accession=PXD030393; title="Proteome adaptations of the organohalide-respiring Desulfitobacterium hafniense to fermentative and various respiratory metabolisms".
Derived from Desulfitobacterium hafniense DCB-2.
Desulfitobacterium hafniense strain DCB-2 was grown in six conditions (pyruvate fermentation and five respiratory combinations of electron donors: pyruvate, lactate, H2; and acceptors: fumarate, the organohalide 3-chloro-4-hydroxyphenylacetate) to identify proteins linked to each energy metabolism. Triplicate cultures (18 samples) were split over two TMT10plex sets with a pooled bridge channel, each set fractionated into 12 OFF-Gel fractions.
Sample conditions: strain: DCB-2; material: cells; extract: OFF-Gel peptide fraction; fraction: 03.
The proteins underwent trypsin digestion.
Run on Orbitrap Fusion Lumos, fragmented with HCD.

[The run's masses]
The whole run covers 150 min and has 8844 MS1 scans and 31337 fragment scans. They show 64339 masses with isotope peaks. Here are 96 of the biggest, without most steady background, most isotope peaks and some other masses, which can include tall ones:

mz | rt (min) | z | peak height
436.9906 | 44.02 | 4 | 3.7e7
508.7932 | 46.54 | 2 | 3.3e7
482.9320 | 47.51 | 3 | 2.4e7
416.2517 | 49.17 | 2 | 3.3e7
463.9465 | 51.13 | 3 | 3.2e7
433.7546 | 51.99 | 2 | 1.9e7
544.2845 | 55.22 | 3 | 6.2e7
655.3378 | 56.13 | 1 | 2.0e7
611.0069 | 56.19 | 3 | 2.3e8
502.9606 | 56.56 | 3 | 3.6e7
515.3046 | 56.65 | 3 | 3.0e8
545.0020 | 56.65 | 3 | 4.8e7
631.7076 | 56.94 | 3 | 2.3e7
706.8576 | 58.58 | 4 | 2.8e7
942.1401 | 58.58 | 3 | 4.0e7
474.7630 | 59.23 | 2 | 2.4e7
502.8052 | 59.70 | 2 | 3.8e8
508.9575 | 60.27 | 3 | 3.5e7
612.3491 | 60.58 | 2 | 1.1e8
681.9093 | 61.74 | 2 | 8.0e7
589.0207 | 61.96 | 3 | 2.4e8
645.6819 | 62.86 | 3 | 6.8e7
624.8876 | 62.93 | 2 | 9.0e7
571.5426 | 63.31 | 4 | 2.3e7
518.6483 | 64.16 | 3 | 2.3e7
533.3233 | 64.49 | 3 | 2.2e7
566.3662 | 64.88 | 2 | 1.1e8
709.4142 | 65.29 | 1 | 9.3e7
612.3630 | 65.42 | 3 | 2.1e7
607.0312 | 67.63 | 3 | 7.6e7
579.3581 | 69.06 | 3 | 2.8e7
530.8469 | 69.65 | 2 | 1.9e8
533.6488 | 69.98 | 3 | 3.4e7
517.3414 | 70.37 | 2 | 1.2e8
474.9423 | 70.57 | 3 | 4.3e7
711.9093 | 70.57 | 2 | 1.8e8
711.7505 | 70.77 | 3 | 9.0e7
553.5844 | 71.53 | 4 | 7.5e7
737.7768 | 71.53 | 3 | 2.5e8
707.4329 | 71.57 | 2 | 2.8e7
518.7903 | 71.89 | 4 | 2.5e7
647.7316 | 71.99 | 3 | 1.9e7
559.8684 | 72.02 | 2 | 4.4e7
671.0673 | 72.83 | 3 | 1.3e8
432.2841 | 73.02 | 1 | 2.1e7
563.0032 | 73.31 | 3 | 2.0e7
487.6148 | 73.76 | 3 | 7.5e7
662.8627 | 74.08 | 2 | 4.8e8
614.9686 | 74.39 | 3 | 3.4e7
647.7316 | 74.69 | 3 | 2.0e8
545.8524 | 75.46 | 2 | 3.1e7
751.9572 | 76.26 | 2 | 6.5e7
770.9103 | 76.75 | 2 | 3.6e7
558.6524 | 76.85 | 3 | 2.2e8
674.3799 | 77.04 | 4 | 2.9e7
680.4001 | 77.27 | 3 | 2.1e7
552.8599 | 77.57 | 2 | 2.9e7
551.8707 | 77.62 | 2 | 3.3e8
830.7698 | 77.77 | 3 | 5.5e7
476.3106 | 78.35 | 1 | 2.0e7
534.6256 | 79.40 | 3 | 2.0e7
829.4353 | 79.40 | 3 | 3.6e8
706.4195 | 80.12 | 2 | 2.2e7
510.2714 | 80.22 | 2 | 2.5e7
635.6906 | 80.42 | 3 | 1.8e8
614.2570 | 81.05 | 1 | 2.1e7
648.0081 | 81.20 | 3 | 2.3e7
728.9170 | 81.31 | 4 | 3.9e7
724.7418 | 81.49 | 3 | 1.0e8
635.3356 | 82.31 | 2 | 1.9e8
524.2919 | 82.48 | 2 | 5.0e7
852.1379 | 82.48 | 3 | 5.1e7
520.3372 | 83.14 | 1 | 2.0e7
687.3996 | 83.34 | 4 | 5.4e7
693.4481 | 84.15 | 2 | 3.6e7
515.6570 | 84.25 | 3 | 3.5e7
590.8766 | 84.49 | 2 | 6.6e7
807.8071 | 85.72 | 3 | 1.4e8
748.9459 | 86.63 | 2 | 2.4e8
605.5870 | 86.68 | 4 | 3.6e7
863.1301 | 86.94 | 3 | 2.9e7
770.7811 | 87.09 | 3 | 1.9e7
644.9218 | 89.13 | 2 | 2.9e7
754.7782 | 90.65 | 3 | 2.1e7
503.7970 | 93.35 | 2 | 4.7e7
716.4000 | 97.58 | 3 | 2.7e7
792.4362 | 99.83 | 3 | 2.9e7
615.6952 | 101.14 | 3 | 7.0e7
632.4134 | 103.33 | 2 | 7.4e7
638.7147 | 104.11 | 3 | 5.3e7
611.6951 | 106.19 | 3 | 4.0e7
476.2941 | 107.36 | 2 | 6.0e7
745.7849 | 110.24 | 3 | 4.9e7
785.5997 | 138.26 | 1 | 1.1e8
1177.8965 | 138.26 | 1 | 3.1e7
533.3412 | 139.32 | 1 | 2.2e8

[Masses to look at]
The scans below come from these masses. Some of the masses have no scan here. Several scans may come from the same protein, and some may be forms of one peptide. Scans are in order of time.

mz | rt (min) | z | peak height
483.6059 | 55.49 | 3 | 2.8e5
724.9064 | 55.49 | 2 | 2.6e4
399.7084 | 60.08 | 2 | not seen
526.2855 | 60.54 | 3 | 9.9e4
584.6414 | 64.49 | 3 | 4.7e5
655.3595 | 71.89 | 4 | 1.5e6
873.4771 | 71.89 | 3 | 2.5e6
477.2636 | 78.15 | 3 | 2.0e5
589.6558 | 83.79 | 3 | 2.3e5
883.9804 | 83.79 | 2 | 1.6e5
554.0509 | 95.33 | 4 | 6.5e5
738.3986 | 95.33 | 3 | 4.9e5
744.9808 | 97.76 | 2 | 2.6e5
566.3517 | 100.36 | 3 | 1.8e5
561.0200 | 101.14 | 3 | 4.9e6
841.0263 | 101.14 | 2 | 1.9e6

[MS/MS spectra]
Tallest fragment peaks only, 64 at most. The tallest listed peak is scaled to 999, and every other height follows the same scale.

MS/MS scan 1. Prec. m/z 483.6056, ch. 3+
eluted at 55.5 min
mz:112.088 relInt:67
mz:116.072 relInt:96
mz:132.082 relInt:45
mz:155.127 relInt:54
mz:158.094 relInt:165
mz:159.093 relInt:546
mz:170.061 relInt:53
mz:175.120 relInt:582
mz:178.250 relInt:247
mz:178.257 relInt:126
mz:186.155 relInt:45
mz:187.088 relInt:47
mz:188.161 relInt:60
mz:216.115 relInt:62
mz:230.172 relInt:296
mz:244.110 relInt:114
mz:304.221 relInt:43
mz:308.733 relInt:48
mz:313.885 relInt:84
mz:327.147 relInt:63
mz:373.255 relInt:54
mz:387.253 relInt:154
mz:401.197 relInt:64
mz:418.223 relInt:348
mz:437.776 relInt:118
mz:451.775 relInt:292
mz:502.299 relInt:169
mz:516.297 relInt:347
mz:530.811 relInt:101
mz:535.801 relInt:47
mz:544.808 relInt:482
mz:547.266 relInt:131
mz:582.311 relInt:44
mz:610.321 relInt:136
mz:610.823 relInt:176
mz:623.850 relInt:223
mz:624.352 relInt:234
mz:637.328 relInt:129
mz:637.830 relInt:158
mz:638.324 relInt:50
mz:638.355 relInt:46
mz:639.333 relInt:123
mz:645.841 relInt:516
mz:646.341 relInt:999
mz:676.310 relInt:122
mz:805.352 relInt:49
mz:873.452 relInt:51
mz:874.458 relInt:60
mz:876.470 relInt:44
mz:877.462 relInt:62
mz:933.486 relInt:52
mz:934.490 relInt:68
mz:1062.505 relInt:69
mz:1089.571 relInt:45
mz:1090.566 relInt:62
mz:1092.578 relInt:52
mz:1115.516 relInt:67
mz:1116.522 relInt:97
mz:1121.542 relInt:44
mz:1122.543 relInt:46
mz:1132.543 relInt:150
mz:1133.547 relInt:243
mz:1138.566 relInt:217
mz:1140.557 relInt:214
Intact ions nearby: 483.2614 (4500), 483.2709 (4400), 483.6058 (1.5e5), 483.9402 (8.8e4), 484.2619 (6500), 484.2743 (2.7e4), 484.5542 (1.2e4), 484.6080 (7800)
Sequence: (tmt)-GK(tmt)EEEGWR
Confidence: near certain
Alternatives: -
Fragment ions: 175.12 = y1+ | 418.22 = y3+ | 547.27 = y4+ | 676.31 = y5+ | 805.35 = y6+ | 387.25 = b3++ | 451.78 = b4++ | 516.30 = b5++ | 544.81 = b6++ | 158.09 = y1-NH3+ | 401.20 = y3-NH3+ | 535.80 = b6-H2O++ | 112.09 = imm R-NH3 | 159.09 = imm W | 230.17 = tag ion

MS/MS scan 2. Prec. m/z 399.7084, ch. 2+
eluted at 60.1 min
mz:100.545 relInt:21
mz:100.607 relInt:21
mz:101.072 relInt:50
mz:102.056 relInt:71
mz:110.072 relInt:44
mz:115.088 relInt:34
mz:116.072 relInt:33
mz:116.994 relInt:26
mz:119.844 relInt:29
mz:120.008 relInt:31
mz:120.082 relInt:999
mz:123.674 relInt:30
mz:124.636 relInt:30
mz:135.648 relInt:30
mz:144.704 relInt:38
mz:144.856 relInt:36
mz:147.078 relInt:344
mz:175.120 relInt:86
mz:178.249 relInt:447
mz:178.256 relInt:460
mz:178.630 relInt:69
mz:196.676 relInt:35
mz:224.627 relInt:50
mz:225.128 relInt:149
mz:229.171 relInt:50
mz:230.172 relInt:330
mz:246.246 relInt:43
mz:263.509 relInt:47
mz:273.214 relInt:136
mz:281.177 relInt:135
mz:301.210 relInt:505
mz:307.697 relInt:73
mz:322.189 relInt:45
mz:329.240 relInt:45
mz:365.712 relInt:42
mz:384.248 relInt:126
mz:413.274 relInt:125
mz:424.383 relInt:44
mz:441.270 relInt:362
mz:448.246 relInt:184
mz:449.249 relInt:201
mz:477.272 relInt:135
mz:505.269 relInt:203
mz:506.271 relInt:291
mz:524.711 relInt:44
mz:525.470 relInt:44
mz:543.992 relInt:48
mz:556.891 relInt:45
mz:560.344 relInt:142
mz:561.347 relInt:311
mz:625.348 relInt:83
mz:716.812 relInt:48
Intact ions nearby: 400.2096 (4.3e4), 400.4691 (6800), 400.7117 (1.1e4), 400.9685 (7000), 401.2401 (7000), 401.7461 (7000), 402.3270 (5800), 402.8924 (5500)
Sequence: unassigned

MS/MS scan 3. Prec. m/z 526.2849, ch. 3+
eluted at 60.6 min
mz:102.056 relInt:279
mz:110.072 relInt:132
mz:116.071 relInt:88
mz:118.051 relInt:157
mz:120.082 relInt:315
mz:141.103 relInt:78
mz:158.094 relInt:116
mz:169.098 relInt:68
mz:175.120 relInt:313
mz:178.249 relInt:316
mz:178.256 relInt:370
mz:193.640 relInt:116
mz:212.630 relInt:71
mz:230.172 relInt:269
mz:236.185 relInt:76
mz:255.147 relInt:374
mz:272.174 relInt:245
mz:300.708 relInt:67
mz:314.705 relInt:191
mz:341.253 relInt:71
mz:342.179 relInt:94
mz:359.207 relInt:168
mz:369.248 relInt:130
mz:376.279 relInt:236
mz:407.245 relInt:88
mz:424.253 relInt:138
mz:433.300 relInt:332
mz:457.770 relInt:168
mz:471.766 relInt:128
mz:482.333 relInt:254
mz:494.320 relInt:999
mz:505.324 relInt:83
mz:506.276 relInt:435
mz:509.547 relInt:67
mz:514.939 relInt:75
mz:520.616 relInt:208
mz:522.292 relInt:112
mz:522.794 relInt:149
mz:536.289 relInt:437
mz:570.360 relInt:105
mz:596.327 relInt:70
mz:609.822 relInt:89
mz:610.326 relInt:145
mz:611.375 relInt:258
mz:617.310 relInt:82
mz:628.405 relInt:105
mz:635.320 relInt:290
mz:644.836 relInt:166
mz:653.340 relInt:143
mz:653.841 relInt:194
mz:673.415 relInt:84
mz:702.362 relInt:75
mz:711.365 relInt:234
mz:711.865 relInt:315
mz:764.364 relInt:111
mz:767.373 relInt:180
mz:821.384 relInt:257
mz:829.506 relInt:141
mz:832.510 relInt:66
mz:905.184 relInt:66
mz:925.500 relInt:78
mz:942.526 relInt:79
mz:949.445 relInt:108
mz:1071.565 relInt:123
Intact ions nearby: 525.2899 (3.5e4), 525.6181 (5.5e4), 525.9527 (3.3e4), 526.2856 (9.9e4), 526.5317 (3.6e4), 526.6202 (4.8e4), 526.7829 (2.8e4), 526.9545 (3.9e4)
Sequence: (tmt)-RLEQGEEFSPR
Confidence: near certain
Alternatives: -
Fragment ions: 175.12 = y1+ | 272.17 = y2+ | 359.21 = y3+ | 506.28 = y4+ | 635.32 = y5+ | 764.36 = y6+ | 821.38 = y7+ | 949.45 = y8+ | 193.64 = b1++ | 628.41 = b3+ | 314.71 = b3++ | 407.25 = b5++ | 942.53 = b6+ | 471.77 = b6++ | 1071.57 = b7+ | 536.29 = b7++ | 609.82 = b8++ | 653.34 = b9++ | 158.09 = y1-NH3+ | 255.15 = y2-NH3+ | 342.18 = y3-NH3+ | 617.31 = y5-H2O+ | 482.33 = b2-NH3+ | 611.38 = b3-NH3+ | 925.50 = b6-NH3+ | 102.06 = imm E | 120.08 = imm F | 230.17 = tag ion | 653.84 = b9++ iso1

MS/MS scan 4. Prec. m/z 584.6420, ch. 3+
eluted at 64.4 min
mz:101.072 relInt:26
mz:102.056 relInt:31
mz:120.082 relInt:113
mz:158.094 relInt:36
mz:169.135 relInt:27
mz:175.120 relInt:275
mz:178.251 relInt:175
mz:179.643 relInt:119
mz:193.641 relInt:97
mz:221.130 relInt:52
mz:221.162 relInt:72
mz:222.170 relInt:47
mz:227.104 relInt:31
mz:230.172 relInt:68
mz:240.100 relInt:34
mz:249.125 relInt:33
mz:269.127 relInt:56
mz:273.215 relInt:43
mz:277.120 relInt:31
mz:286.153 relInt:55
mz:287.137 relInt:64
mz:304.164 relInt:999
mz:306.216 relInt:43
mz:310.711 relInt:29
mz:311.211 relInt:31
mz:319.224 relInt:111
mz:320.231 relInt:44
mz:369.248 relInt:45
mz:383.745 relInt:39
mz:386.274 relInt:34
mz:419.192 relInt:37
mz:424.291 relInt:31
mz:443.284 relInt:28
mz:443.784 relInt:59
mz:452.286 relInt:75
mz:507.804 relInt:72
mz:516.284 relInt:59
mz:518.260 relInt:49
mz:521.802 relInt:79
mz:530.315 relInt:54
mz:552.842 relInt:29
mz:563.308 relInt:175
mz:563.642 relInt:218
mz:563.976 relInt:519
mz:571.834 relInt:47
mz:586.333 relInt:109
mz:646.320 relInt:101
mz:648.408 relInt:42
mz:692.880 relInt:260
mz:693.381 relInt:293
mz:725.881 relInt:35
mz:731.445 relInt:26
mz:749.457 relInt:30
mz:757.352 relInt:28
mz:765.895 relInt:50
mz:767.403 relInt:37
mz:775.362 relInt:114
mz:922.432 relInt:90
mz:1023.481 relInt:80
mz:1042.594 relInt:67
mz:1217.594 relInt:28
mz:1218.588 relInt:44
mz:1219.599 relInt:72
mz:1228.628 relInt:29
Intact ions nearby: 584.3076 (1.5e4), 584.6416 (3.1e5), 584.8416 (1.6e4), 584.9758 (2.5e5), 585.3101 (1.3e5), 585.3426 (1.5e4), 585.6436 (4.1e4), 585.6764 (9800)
Sequence: (tmt)-RM(ox)PVTFEQVDER
Confidence: near certain
Alternatives: -
Fragment ions: 175.12 = y1+ | 304.16 = y2+ | 419.19 = y3+ | 518.26 = y4+ | 646.32 = y5+ | 775.36 = y6+ | 922.43 = y7+ | 1023.48 = y8+ | 1219.60 = y10+ | 386.27 = b1+ | 193.64 = b1++ | 158.09 = y1-NH3+ | 286.15 = y2-H2O+ | 287.14 = y2-NH3+ | 757.35 = y6-H2O+ | 516.28 = b2-NH3+ | 1042.59 = b7-CH4SO+ | 563.31 = precursor-CH4SO+++ | 101.07 = imm Q | 102.06 = imm E | 120.08 = imm F | 230.17 = tag ion | 563.64 = precursor-CH4SO+++ iso1

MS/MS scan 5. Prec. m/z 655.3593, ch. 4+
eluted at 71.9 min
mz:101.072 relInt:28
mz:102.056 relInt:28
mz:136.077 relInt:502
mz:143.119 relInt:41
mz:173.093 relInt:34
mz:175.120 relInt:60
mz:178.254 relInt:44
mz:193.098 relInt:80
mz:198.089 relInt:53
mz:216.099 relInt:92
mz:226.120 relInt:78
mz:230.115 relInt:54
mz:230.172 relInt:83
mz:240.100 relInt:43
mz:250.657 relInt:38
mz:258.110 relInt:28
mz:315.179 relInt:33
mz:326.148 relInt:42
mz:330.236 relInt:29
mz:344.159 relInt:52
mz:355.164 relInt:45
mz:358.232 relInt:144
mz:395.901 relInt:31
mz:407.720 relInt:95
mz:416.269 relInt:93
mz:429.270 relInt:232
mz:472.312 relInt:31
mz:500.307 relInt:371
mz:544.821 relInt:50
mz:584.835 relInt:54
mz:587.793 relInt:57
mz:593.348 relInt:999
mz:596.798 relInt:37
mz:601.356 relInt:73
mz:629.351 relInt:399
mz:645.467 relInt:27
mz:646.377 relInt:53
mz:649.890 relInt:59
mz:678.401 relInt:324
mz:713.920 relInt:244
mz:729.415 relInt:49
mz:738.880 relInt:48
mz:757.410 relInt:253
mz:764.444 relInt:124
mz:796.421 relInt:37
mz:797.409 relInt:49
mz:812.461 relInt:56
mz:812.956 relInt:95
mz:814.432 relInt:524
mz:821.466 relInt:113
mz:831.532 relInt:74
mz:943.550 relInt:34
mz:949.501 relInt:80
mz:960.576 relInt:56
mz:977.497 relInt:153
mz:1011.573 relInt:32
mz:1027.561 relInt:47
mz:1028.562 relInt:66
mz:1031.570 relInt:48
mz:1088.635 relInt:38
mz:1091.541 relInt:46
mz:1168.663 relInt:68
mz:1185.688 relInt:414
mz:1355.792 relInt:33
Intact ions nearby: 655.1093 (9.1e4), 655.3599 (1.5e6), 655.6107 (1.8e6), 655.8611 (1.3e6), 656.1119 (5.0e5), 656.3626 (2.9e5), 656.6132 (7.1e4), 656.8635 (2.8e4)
Sequence: (tmt)-QAAEQGYNTAGIPQEGELK(tmt)R
Confidence: near certain
Alternatives: -
Fragment ions: 175.12 = y1+ | 645.47 = y3+ | 831.53 = y5+ | 416.27 = y5++ | 960.58 = y6+ | 1088.64 = y7+ | 544.82 = y7++ | 1185.69 = y8+ | 593.35 = y8++ | 395.90 = y8+++ | 649.89 = y9++ | 1355.79 = y10+ | 678.40 = y10++ | 713.92 = y11++ | 764.44 = y12++ | 821.47 = y13++ | 358.23 = b1+ | 429.27 = b2+ | 500.31 = b3+ | 629.35 = b4+ | 757.41 = b5+ | 814.43 = b6+ | 977.50 = b7+ | 1091.54 = b8+ | 943.55 = y6-NH3+ | 1168.66 = y8-NH3+ | 584.84 = y8-NH3++ | 812.46 = y13-H2O++ | 812.96 = y13-NH3++ | 796.42 = b6-H2O+ | 797.41 = b6-NH3+ | 330.24 = a1+ | 472.31 = a3+ | 601.36 = a4+ | 729.42 = a5+ | 949.50 = a7+ | 173.09 = internal-TA | 198.09 = internal-NT-H2O | 216.10 = internal-NT | 226.12 = internal-PQ | 230.12 = internal-TAG | 240.10 = internal-EQ-H2O | 258.11 = internal-EQ | 344.16 = internal-NTAG | 355.16 = internal-PQE | 101.07 = imm Q | 102.06 = imm E | 136.08 = imm Y | 230.17 = tag ion

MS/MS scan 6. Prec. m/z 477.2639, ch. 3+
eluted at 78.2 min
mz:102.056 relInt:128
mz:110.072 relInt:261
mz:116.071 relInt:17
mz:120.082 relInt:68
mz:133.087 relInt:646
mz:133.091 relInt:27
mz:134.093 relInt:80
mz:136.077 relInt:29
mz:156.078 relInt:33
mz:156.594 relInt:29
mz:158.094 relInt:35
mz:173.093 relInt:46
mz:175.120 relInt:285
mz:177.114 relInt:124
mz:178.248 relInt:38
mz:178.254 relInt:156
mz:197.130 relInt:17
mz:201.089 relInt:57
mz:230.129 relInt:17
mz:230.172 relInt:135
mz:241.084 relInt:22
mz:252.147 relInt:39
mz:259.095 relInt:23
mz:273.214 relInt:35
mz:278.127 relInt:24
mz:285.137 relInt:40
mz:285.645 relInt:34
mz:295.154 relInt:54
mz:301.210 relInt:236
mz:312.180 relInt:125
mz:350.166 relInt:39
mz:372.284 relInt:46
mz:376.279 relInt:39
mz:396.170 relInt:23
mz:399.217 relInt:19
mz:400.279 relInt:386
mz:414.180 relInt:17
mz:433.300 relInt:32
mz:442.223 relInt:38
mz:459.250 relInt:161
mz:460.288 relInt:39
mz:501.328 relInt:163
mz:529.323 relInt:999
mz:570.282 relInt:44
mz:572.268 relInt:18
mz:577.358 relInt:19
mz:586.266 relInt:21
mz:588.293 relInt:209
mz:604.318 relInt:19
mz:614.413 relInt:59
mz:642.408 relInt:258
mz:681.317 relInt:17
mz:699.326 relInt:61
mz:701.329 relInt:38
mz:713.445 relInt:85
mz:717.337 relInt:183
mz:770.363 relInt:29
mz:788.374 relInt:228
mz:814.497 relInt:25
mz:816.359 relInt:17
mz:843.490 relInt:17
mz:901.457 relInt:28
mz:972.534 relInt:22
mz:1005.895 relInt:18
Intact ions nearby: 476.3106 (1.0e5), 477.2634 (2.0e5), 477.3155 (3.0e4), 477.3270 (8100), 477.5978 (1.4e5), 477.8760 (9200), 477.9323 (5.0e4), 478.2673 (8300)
Sequence: (tmt)-AVEIAEEFHR
Confidence: near certain
Alternatives: -
Fragment ions: 175.12 = y1+ | 312.18 = y2+ | 156.59 = y2++ | 459.25 = y3+ | 230.13 = y3++ | 588.29 = y4+ | 717.34 = y5+ | 788.37 = y6+ | 901.46 = y7+ | 301.21 = b1+ | 400.28 = b2+ | 529.32 = b3+ | 642.41 = b4+ | 713.45 = b5+ | 158.09 = y1-NH3+ | 295.15 = y2-NH3+ | 442.22 = y3-NH3+ | 570.28 = y4-H2O+ | 285.65 = y4-H2O++ | 699.33 = y5-H2O+ | 350.17 = y5-H2O++ | 770.36 = y6-H2O+ | 273.21 = a1+ | 372.28 = a2+ | 501.33 = a3+ | 614.41 = a4+ | 173.09 = internal-AE-CO | 201.09 = internal-AE | 241.08 = internal-EE-H2O | 259.10 = internal-EE | 285.14 = internal-FH | 396.17 = internal-EFH-H2O | 414.18 = internal-EFH | 102.06 = imm E | 110.07 = imm H | 120.08 = imm F | 230.17 = tag ion

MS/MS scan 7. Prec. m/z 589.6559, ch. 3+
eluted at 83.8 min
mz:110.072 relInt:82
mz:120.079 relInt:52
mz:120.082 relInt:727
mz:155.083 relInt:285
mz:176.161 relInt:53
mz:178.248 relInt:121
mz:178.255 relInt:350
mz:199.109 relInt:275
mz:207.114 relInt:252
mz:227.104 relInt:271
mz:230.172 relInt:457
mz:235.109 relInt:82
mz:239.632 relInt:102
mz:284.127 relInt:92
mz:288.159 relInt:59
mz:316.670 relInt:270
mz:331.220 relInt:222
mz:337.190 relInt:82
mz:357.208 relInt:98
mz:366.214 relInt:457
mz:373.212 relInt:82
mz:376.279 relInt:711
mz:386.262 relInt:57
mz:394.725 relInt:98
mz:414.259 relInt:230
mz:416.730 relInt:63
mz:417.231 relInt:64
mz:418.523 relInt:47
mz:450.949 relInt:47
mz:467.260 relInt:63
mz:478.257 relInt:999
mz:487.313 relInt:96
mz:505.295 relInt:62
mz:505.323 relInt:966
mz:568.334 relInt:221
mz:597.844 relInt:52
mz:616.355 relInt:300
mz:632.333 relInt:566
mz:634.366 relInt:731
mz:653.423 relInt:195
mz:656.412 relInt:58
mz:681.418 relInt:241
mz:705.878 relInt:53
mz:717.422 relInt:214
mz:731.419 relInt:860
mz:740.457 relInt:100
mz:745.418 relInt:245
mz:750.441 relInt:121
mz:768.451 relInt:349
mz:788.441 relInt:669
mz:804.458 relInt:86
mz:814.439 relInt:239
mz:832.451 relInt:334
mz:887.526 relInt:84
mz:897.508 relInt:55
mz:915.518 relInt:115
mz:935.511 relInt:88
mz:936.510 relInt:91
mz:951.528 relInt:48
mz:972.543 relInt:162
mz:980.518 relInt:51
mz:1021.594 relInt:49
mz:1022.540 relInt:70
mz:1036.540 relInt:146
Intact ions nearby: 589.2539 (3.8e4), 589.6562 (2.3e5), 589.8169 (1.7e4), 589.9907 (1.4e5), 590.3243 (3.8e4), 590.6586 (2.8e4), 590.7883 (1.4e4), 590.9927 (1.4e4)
Sequence: (tmt)-TM(ox)PGLSFGPEEK(tmt)
Confidence: near certain
Alternatives: -
Fragment ions: 376.28 = y1+ | 505.32 = y2+ | 634.37 = y3+ | 731.42 = y4+ | 366.21 = y4++ | 788.44 = y5+ | 394.73 = y5++ | 935.51 = y6+ | 1022.54 = y7+ | 331.22 = b1+ | 478.26 = b2+ | 632.33 = b4+ | 745.42 = b5+ | 832.45 = b6+ | 1036.54 = b8+ | 487.31 = y2-H2O+ | 616.36 = y3-H2O+ | 357.21 = y4-H2O++ | 414.26 = b2-CH4SO+ | 568.33 = b4-CH4SO+ | 681.42 = b5-CH4SO+ | 768.45 = b6-CH4SO+ | 814.44 = b6-H2O+ | 915.52 = b7-CH4SO+ | 972.54 = b8-CH4SO+ | 717.42 = a5+ | 804.46 = a6+ | 155.08 = internal-PG | 199.11 = internal-PE-CO | 207.11 = internal-SF-CO | 227.10 = internal-PE | 235.11 = internal-SF | 284.13 = internal-GPE | 120.08 = imm F | 230.17 = tag ion | 936.51 = y6+ iso1

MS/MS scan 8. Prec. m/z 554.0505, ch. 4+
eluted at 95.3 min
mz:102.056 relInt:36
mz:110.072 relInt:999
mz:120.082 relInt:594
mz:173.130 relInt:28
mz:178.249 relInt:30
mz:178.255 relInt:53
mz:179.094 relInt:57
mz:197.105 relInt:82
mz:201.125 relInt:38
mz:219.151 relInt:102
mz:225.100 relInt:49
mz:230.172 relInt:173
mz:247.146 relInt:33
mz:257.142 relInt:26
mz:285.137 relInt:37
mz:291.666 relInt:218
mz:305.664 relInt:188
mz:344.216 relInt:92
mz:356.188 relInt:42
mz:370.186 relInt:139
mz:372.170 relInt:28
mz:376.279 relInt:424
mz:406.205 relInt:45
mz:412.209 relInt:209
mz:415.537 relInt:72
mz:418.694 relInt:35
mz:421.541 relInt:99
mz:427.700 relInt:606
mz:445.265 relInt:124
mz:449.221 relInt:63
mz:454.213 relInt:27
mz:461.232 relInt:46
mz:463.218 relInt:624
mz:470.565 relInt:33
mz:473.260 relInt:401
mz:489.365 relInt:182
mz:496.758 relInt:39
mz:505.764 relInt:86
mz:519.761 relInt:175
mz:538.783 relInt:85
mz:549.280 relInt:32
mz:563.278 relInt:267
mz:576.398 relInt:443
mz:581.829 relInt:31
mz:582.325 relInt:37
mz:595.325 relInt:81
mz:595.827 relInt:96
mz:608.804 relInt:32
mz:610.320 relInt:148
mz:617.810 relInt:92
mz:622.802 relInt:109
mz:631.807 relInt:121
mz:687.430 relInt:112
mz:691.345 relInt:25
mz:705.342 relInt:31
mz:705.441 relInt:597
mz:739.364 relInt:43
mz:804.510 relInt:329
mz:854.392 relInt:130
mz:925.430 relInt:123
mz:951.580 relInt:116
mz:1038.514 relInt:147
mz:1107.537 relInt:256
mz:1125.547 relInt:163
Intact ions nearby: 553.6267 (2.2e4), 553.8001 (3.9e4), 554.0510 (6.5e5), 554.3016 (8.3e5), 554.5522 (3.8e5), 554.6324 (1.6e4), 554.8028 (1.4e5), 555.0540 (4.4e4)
Sequence: (tmt)-NEHEDALSHFVESLK(tmt)
Confidence: near certain
Alternatives: -
Fragment ions: 376.28 = y1+ | 489.37 = y2+ | 576.40 = y3+ | 705.44 = y4+ | 804.51 = y5+ | 951.58 = y6+ | 344.22 = b1+ | 473.26 = b2+ | 610.32 = b3+ | 305.66 = b3++ | 739.36 = b4+ | 370.19 = b4++ | 854.39 = b5+ | 427.70 = b5++ | 925.43 = b6+ | 463.22 = b6++ | 1038.51 = b7+ | 519.76 = b7++ | 1125.55 = b8+ | 563.28 = b8++ | 631.81 = b9++ | 421.54 = b9+++ | 705.34 = b10++ | 470.57 = b10+++ | 687.43 = y4-H2O+ | 418.69 = b5-H2O++ | 454.21 = b6-H2O++ | 1107.54 = b8-H2O+ | 622.80 = b9-H2O++ | 445.27 = a2+ | 582.33 = a3+ | 173.13 = internal-LS-CO | 197.11 = internal-SH-CO | 201.13 = internal-LS | 219.15 = internal-FV-CO | 225.10 = internal-SH | 247.15 = internal-FV | 257.14 = internal-HF-CO | 285.14 = internal-HF | 372.17 = internal-SHF | 102.06 = imm E | 110.07 = imm H | 120.08 = imm F | 230.17 = tag ion

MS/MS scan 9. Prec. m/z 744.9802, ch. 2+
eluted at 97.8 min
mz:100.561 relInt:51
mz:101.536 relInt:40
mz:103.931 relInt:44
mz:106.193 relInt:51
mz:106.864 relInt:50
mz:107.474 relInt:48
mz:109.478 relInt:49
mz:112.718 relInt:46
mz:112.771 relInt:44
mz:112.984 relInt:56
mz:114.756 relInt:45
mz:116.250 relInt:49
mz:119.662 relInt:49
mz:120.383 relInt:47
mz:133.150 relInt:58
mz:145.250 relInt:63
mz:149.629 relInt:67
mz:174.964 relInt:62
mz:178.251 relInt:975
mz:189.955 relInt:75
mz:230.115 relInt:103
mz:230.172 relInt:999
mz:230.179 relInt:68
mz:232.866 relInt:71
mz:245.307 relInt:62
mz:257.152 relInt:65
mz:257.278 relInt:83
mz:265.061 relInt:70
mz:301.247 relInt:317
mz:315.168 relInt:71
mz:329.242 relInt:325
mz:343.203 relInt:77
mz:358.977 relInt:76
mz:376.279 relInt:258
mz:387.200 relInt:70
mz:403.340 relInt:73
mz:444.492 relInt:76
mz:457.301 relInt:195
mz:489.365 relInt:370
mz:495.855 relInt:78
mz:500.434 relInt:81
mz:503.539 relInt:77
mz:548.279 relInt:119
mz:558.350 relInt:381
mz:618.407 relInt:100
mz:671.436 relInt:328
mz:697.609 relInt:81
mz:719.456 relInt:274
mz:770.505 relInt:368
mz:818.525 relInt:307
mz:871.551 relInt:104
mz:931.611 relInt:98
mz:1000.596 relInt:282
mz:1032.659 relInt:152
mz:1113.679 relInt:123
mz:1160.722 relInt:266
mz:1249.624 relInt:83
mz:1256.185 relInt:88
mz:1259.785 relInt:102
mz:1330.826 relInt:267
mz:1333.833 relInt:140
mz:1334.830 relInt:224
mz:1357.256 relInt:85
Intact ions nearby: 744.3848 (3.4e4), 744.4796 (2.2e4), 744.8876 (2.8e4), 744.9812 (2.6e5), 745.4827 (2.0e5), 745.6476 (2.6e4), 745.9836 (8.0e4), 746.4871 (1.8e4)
Sequence: (tmt)-VQTIVTELK(tmt)
Confidence: near certain
Alternatives: -
Fragment ions: 376.28 = y1+ | 489.37 = y2+ | 618.41 = y3+ | 719.46 = y4+ | 818.53 = y5+ | 931.61 = y6+ | 1032.66 = y7+ | 1160.72 = y8+ | 329.24 = b1+ | 457.30 = b2+ | 558.35 = b3+ | 671.44 = b4+ | 770.51 = b5+ | 871.55 = b6+ | 1000.60 = b7+ | 1113.68 = b8+ | 301.25 = a1+ | 230.12 = internal-QT | 343.20 = internal-QTI | 230.17 = tag ion

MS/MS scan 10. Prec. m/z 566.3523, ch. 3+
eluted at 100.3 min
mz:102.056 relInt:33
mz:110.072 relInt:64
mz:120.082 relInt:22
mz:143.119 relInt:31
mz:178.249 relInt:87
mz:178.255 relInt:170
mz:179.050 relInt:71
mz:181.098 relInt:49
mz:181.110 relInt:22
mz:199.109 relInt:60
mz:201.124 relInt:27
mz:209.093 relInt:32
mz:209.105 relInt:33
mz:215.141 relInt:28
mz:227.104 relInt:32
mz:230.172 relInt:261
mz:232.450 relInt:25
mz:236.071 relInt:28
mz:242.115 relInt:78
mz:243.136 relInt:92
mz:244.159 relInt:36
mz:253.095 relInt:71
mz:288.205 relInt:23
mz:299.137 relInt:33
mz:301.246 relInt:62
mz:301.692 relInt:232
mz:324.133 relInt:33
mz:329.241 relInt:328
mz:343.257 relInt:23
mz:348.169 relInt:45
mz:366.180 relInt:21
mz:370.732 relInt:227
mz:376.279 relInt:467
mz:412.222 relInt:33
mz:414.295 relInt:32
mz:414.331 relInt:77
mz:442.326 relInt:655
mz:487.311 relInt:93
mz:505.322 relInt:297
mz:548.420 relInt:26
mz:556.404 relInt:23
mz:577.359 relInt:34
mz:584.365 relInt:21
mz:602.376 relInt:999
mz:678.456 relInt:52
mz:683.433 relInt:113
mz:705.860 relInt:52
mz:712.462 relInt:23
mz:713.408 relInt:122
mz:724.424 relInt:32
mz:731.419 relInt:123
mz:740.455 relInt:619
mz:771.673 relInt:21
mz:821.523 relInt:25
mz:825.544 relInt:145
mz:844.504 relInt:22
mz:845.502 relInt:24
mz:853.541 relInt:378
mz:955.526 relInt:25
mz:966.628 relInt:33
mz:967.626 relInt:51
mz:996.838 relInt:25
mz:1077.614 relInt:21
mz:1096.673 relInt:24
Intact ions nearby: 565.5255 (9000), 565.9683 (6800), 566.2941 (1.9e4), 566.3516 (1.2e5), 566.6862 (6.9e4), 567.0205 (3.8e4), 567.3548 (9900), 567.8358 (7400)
Sequence: (tmt)-VIP(ox)QGLLEPEK(tmt)
Confidence: likely
Alternatives: -
Fragment ions: 376.28 = y1+ | 505.32 = y2+ | 602.38 = y3+ | 301.69 = y3++ | 731.42 = y4+ | 844.50 = y5+ | 329.24 = b1+ | 442.33 = b2+ | 683.43 = b4+ | 740.46 = b5+ | 853.54 = b6+ | 966.63 = b7+ | 487.31 = y2-H2O+ | 244.16 = y2-H2O++ | 584.37 = y3-H2O+ | 713.41 = y4-H2O+ | 301.25 = a1+ | 414.33 = a2+ | 712.46 = a5+ | 825.54 = a6+ | 199.11 = internal-EP-CO | 209.09 = internal-EP-H2O | 215.14 = internal-LE-CO | 227.10 = internal-EP | 242.12 = internal-P(ox)Q | 243.14 = internal-LE | 299.14 = internal-P(ox)QG | 412.22 = internal-IP(ox)QG | 102.06 = imm E | 230.17 = tag ion | 845.50 = y5+ iso1

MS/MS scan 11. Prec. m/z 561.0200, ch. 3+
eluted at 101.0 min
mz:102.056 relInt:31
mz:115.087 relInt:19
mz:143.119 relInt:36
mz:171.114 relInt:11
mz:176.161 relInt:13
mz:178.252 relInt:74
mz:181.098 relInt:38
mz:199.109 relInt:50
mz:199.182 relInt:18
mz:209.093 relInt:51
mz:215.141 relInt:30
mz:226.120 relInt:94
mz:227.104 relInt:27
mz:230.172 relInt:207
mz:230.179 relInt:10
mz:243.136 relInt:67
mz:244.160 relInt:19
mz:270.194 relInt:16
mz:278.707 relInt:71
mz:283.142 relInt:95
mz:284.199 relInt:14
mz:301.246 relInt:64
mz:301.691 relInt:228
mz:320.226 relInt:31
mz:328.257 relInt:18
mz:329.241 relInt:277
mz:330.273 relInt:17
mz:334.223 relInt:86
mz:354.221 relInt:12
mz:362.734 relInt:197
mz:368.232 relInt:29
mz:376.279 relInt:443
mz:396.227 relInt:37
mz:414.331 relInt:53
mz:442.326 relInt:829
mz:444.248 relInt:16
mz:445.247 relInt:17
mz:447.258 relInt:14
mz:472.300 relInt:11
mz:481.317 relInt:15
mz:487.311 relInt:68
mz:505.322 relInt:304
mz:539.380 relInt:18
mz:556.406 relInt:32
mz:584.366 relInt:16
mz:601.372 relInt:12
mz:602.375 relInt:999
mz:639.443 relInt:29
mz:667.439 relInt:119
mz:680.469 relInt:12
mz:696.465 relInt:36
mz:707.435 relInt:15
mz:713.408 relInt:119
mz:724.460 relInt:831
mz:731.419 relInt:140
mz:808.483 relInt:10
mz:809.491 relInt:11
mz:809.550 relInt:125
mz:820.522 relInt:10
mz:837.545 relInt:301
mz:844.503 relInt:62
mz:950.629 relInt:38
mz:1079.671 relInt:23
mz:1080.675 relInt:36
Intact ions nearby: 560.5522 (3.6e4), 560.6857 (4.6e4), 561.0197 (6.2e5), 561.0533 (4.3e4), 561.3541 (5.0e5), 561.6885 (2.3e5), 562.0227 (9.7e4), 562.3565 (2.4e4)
Sequence: (tmt)-VIPQGLLEPEK(tmt)
Confidence: near certain
Alternatives: -
Fragment ions: 376.28 = y1+ | 505.32 = y2+ | 602.38 = y3+ | 301.69 = y3++ | 731.42 = y4+ | 844.50 = y5+ | 329.24 = b1+ | 442.33 = b2+ | 539.38 = b3+ | 667.44 = b4+ | 724.46 = b5+ | 837.55 = b6+ | 950.63 = b7+ | 1079.67 = b8+ | 487.31 = y2-H2O+ | 244.16 = y2-H2O++ | 584.37 = y3-H2O+ | 713.41 = y4-H2O+ | 707.44 = b5-NH3+ | 820.52 = b6-NH3+ | 301.25 = a1+ | 414.33 = a2+ | 639.44 = a4+ | 696.47 = a5+ | 809.55 = a6+ | 143.12 = internal-GL-CO | 171.11 = internal-GL | 199.11 = internal-EP-CO | 209.09 = internal-EP-H2O | 215.14 = internal-LE-CO | 226.12 = internal-PQ | 227.10 = internal-EP | 243.14 = internal-LE | 283.14 = internal-PQG | 284.20 = internal-GLL | 396.23 = internal-IPQG | 102.06 = imm E | 230.17 = tag ion

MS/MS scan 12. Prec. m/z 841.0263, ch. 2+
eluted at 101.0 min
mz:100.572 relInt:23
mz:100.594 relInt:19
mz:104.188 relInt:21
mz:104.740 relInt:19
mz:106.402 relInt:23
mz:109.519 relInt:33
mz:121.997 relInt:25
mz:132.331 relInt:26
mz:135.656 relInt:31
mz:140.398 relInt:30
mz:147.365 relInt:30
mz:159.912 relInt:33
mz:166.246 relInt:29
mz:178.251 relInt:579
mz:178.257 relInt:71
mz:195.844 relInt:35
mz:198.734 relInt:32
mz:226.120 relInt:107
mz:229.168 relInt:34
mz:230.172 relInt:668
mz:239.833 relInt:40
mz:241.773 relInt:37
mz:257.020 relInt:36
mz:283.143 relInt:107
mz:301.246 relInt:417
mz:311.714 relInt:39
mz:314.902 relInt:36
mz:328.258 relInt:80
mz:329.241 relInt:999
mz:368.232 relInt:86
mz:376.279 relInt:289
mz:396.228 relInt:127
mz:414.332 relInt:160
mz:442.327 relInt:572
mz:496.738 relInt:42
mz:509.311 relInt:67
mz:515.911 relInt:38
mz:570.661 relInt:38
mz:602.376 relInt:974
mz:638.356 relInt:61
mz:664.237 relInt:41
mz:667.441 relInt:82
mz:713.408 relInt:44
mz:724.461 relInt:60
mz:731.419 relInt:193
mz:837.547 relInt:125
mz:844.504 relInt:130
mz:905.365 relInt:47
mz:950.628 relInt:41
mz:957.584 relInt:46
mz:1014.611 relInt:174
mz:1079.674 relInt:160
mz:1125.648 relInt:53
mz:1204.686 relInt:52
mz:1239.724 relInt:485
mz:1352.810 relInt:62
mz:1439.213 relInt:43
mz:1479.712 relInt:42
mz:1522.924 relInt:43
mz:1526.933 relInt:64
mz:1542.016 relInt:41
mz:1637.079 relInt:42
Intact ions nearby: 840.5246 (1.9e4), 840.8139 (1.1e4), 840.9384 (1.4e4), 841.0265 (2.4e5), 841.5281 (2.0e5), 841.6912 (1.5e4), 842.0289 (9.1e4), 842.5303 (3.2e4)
The same neutral mass as scan 11, in a different charge state and at about the same time. The peaks in common include scan 11's b5+, b6+, b7+, b8+, y1+, y3+, y4+ and y5+.
Sequence: (tmt)-VIPQGLLEPEK(tmt)
Confidence: near certain
Alternatives: -
Fragment ions: 376.28 = y1+ | 602.38 = y3+ | 731.42 = y4+ | 844.50 = y5+ | 957.58 = y6+ | 1014.61 = y7+ | 1239.72 = y9+ | 1352.81 = y10+ | 329.24 = b1+ | 442.33 = b2+ | 667.44 = b4+ | 724.46 = b5+ | 837.55 = b6+ | 950.63 = b7+ | 1079.67 = b8+ | 713.41 = y4-H2O+ | 1125.65 = y8-NH3+ | 301.25 = a1+ | 414.33 = a2+ | 226.12 = internal-PQ | 283.14 = internal-PQG | 396.23 = internal-IPQG | 509.31 = internal-PQGLL | 638.36 = internal-PQGLLE | 230.17 = tag ion

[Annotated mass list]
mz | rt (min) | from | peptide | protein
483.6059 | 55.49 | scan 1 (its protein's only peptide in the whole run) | (tmt)-GK(tmt)EEEGWR | murJ (rests on one peptide)
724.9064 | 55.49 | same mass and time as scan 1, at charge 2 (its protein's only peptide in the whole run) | (tmt)-GK(tmt)EEEGWR | murJ (rests on one peptide)
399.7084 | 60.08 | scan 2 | unknown | -
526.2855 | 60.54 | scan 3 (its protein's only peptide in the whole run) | (tmt)-RLEQGEEFSPR | Glycosyl transferase family 2 (B8FX65) (rests on one peptide)
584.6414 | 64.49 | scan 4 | (tmt)-RM(ox)PVTFEQVDER | Carboxyl-terminal protease (B8FVN0)
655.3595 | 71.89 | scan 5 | (tmt)-QAAEQGYNTAGIPQEGELK(tmt)R | argS
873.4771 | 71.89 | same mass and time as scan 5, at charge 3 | (tmt)-QAAEQGYNTAGIPQEGELK(tmt)R | argS
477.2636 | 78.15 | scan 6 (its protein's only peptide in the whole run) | (tmt)-AVEIAEEFHR | Radical SAM domain protein (B8FXY5) (rests on one peptide)
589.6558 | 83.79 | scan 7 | (tmt)-TM(ox)PGLSFGPEEK(tmt) | Acyl-CoA dehydrogenase domain protein (B8FWN3)
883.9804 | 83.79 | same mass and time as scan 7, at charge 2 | (tmt)-TM(ox)PGLSFGPEEK(tmt) | Acyl-CoA dehydrogenase domain protein (B8FWN3)
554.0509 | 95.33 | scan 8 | (tmt)-NEHEDALSHFVESLK(tmt) | Glycosyl transferase family 2 (B8FTV3)
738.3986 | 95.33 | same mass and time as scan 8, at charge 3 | (tmt)-NEHEDALSHFVESLK(tmt) | Glycosyl transferase family 2 (B8FTV3)
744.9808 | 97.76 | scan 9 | (tmt)-VQTIVTELK(tmt) | nusA
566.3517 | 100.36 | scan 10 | (tmt)-VIP(ox)QGLLEPEK(tmt) (uncertain) | Carboxyl-terminal protease (B8FVN0), if the peptide is right
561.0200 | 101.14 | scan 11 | (tmt)-VIPQGLLEPEK(tmt) | Carboxyl-terminal protease (B8FVN0)
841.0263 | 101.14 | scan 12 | (tmt)-VIPQGLLEPEK(tmt) | Carboxyl-terminal protease (B8FVN0)

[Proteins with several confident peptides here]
- Scans 4, 11 and 12: 2 peptides of Carboxyl-terminal protease (Dhaf_4427, B8FVN0). These scans cover residues 497-508 and 512-522 of its 554 residues. Scan 10 may belong here too.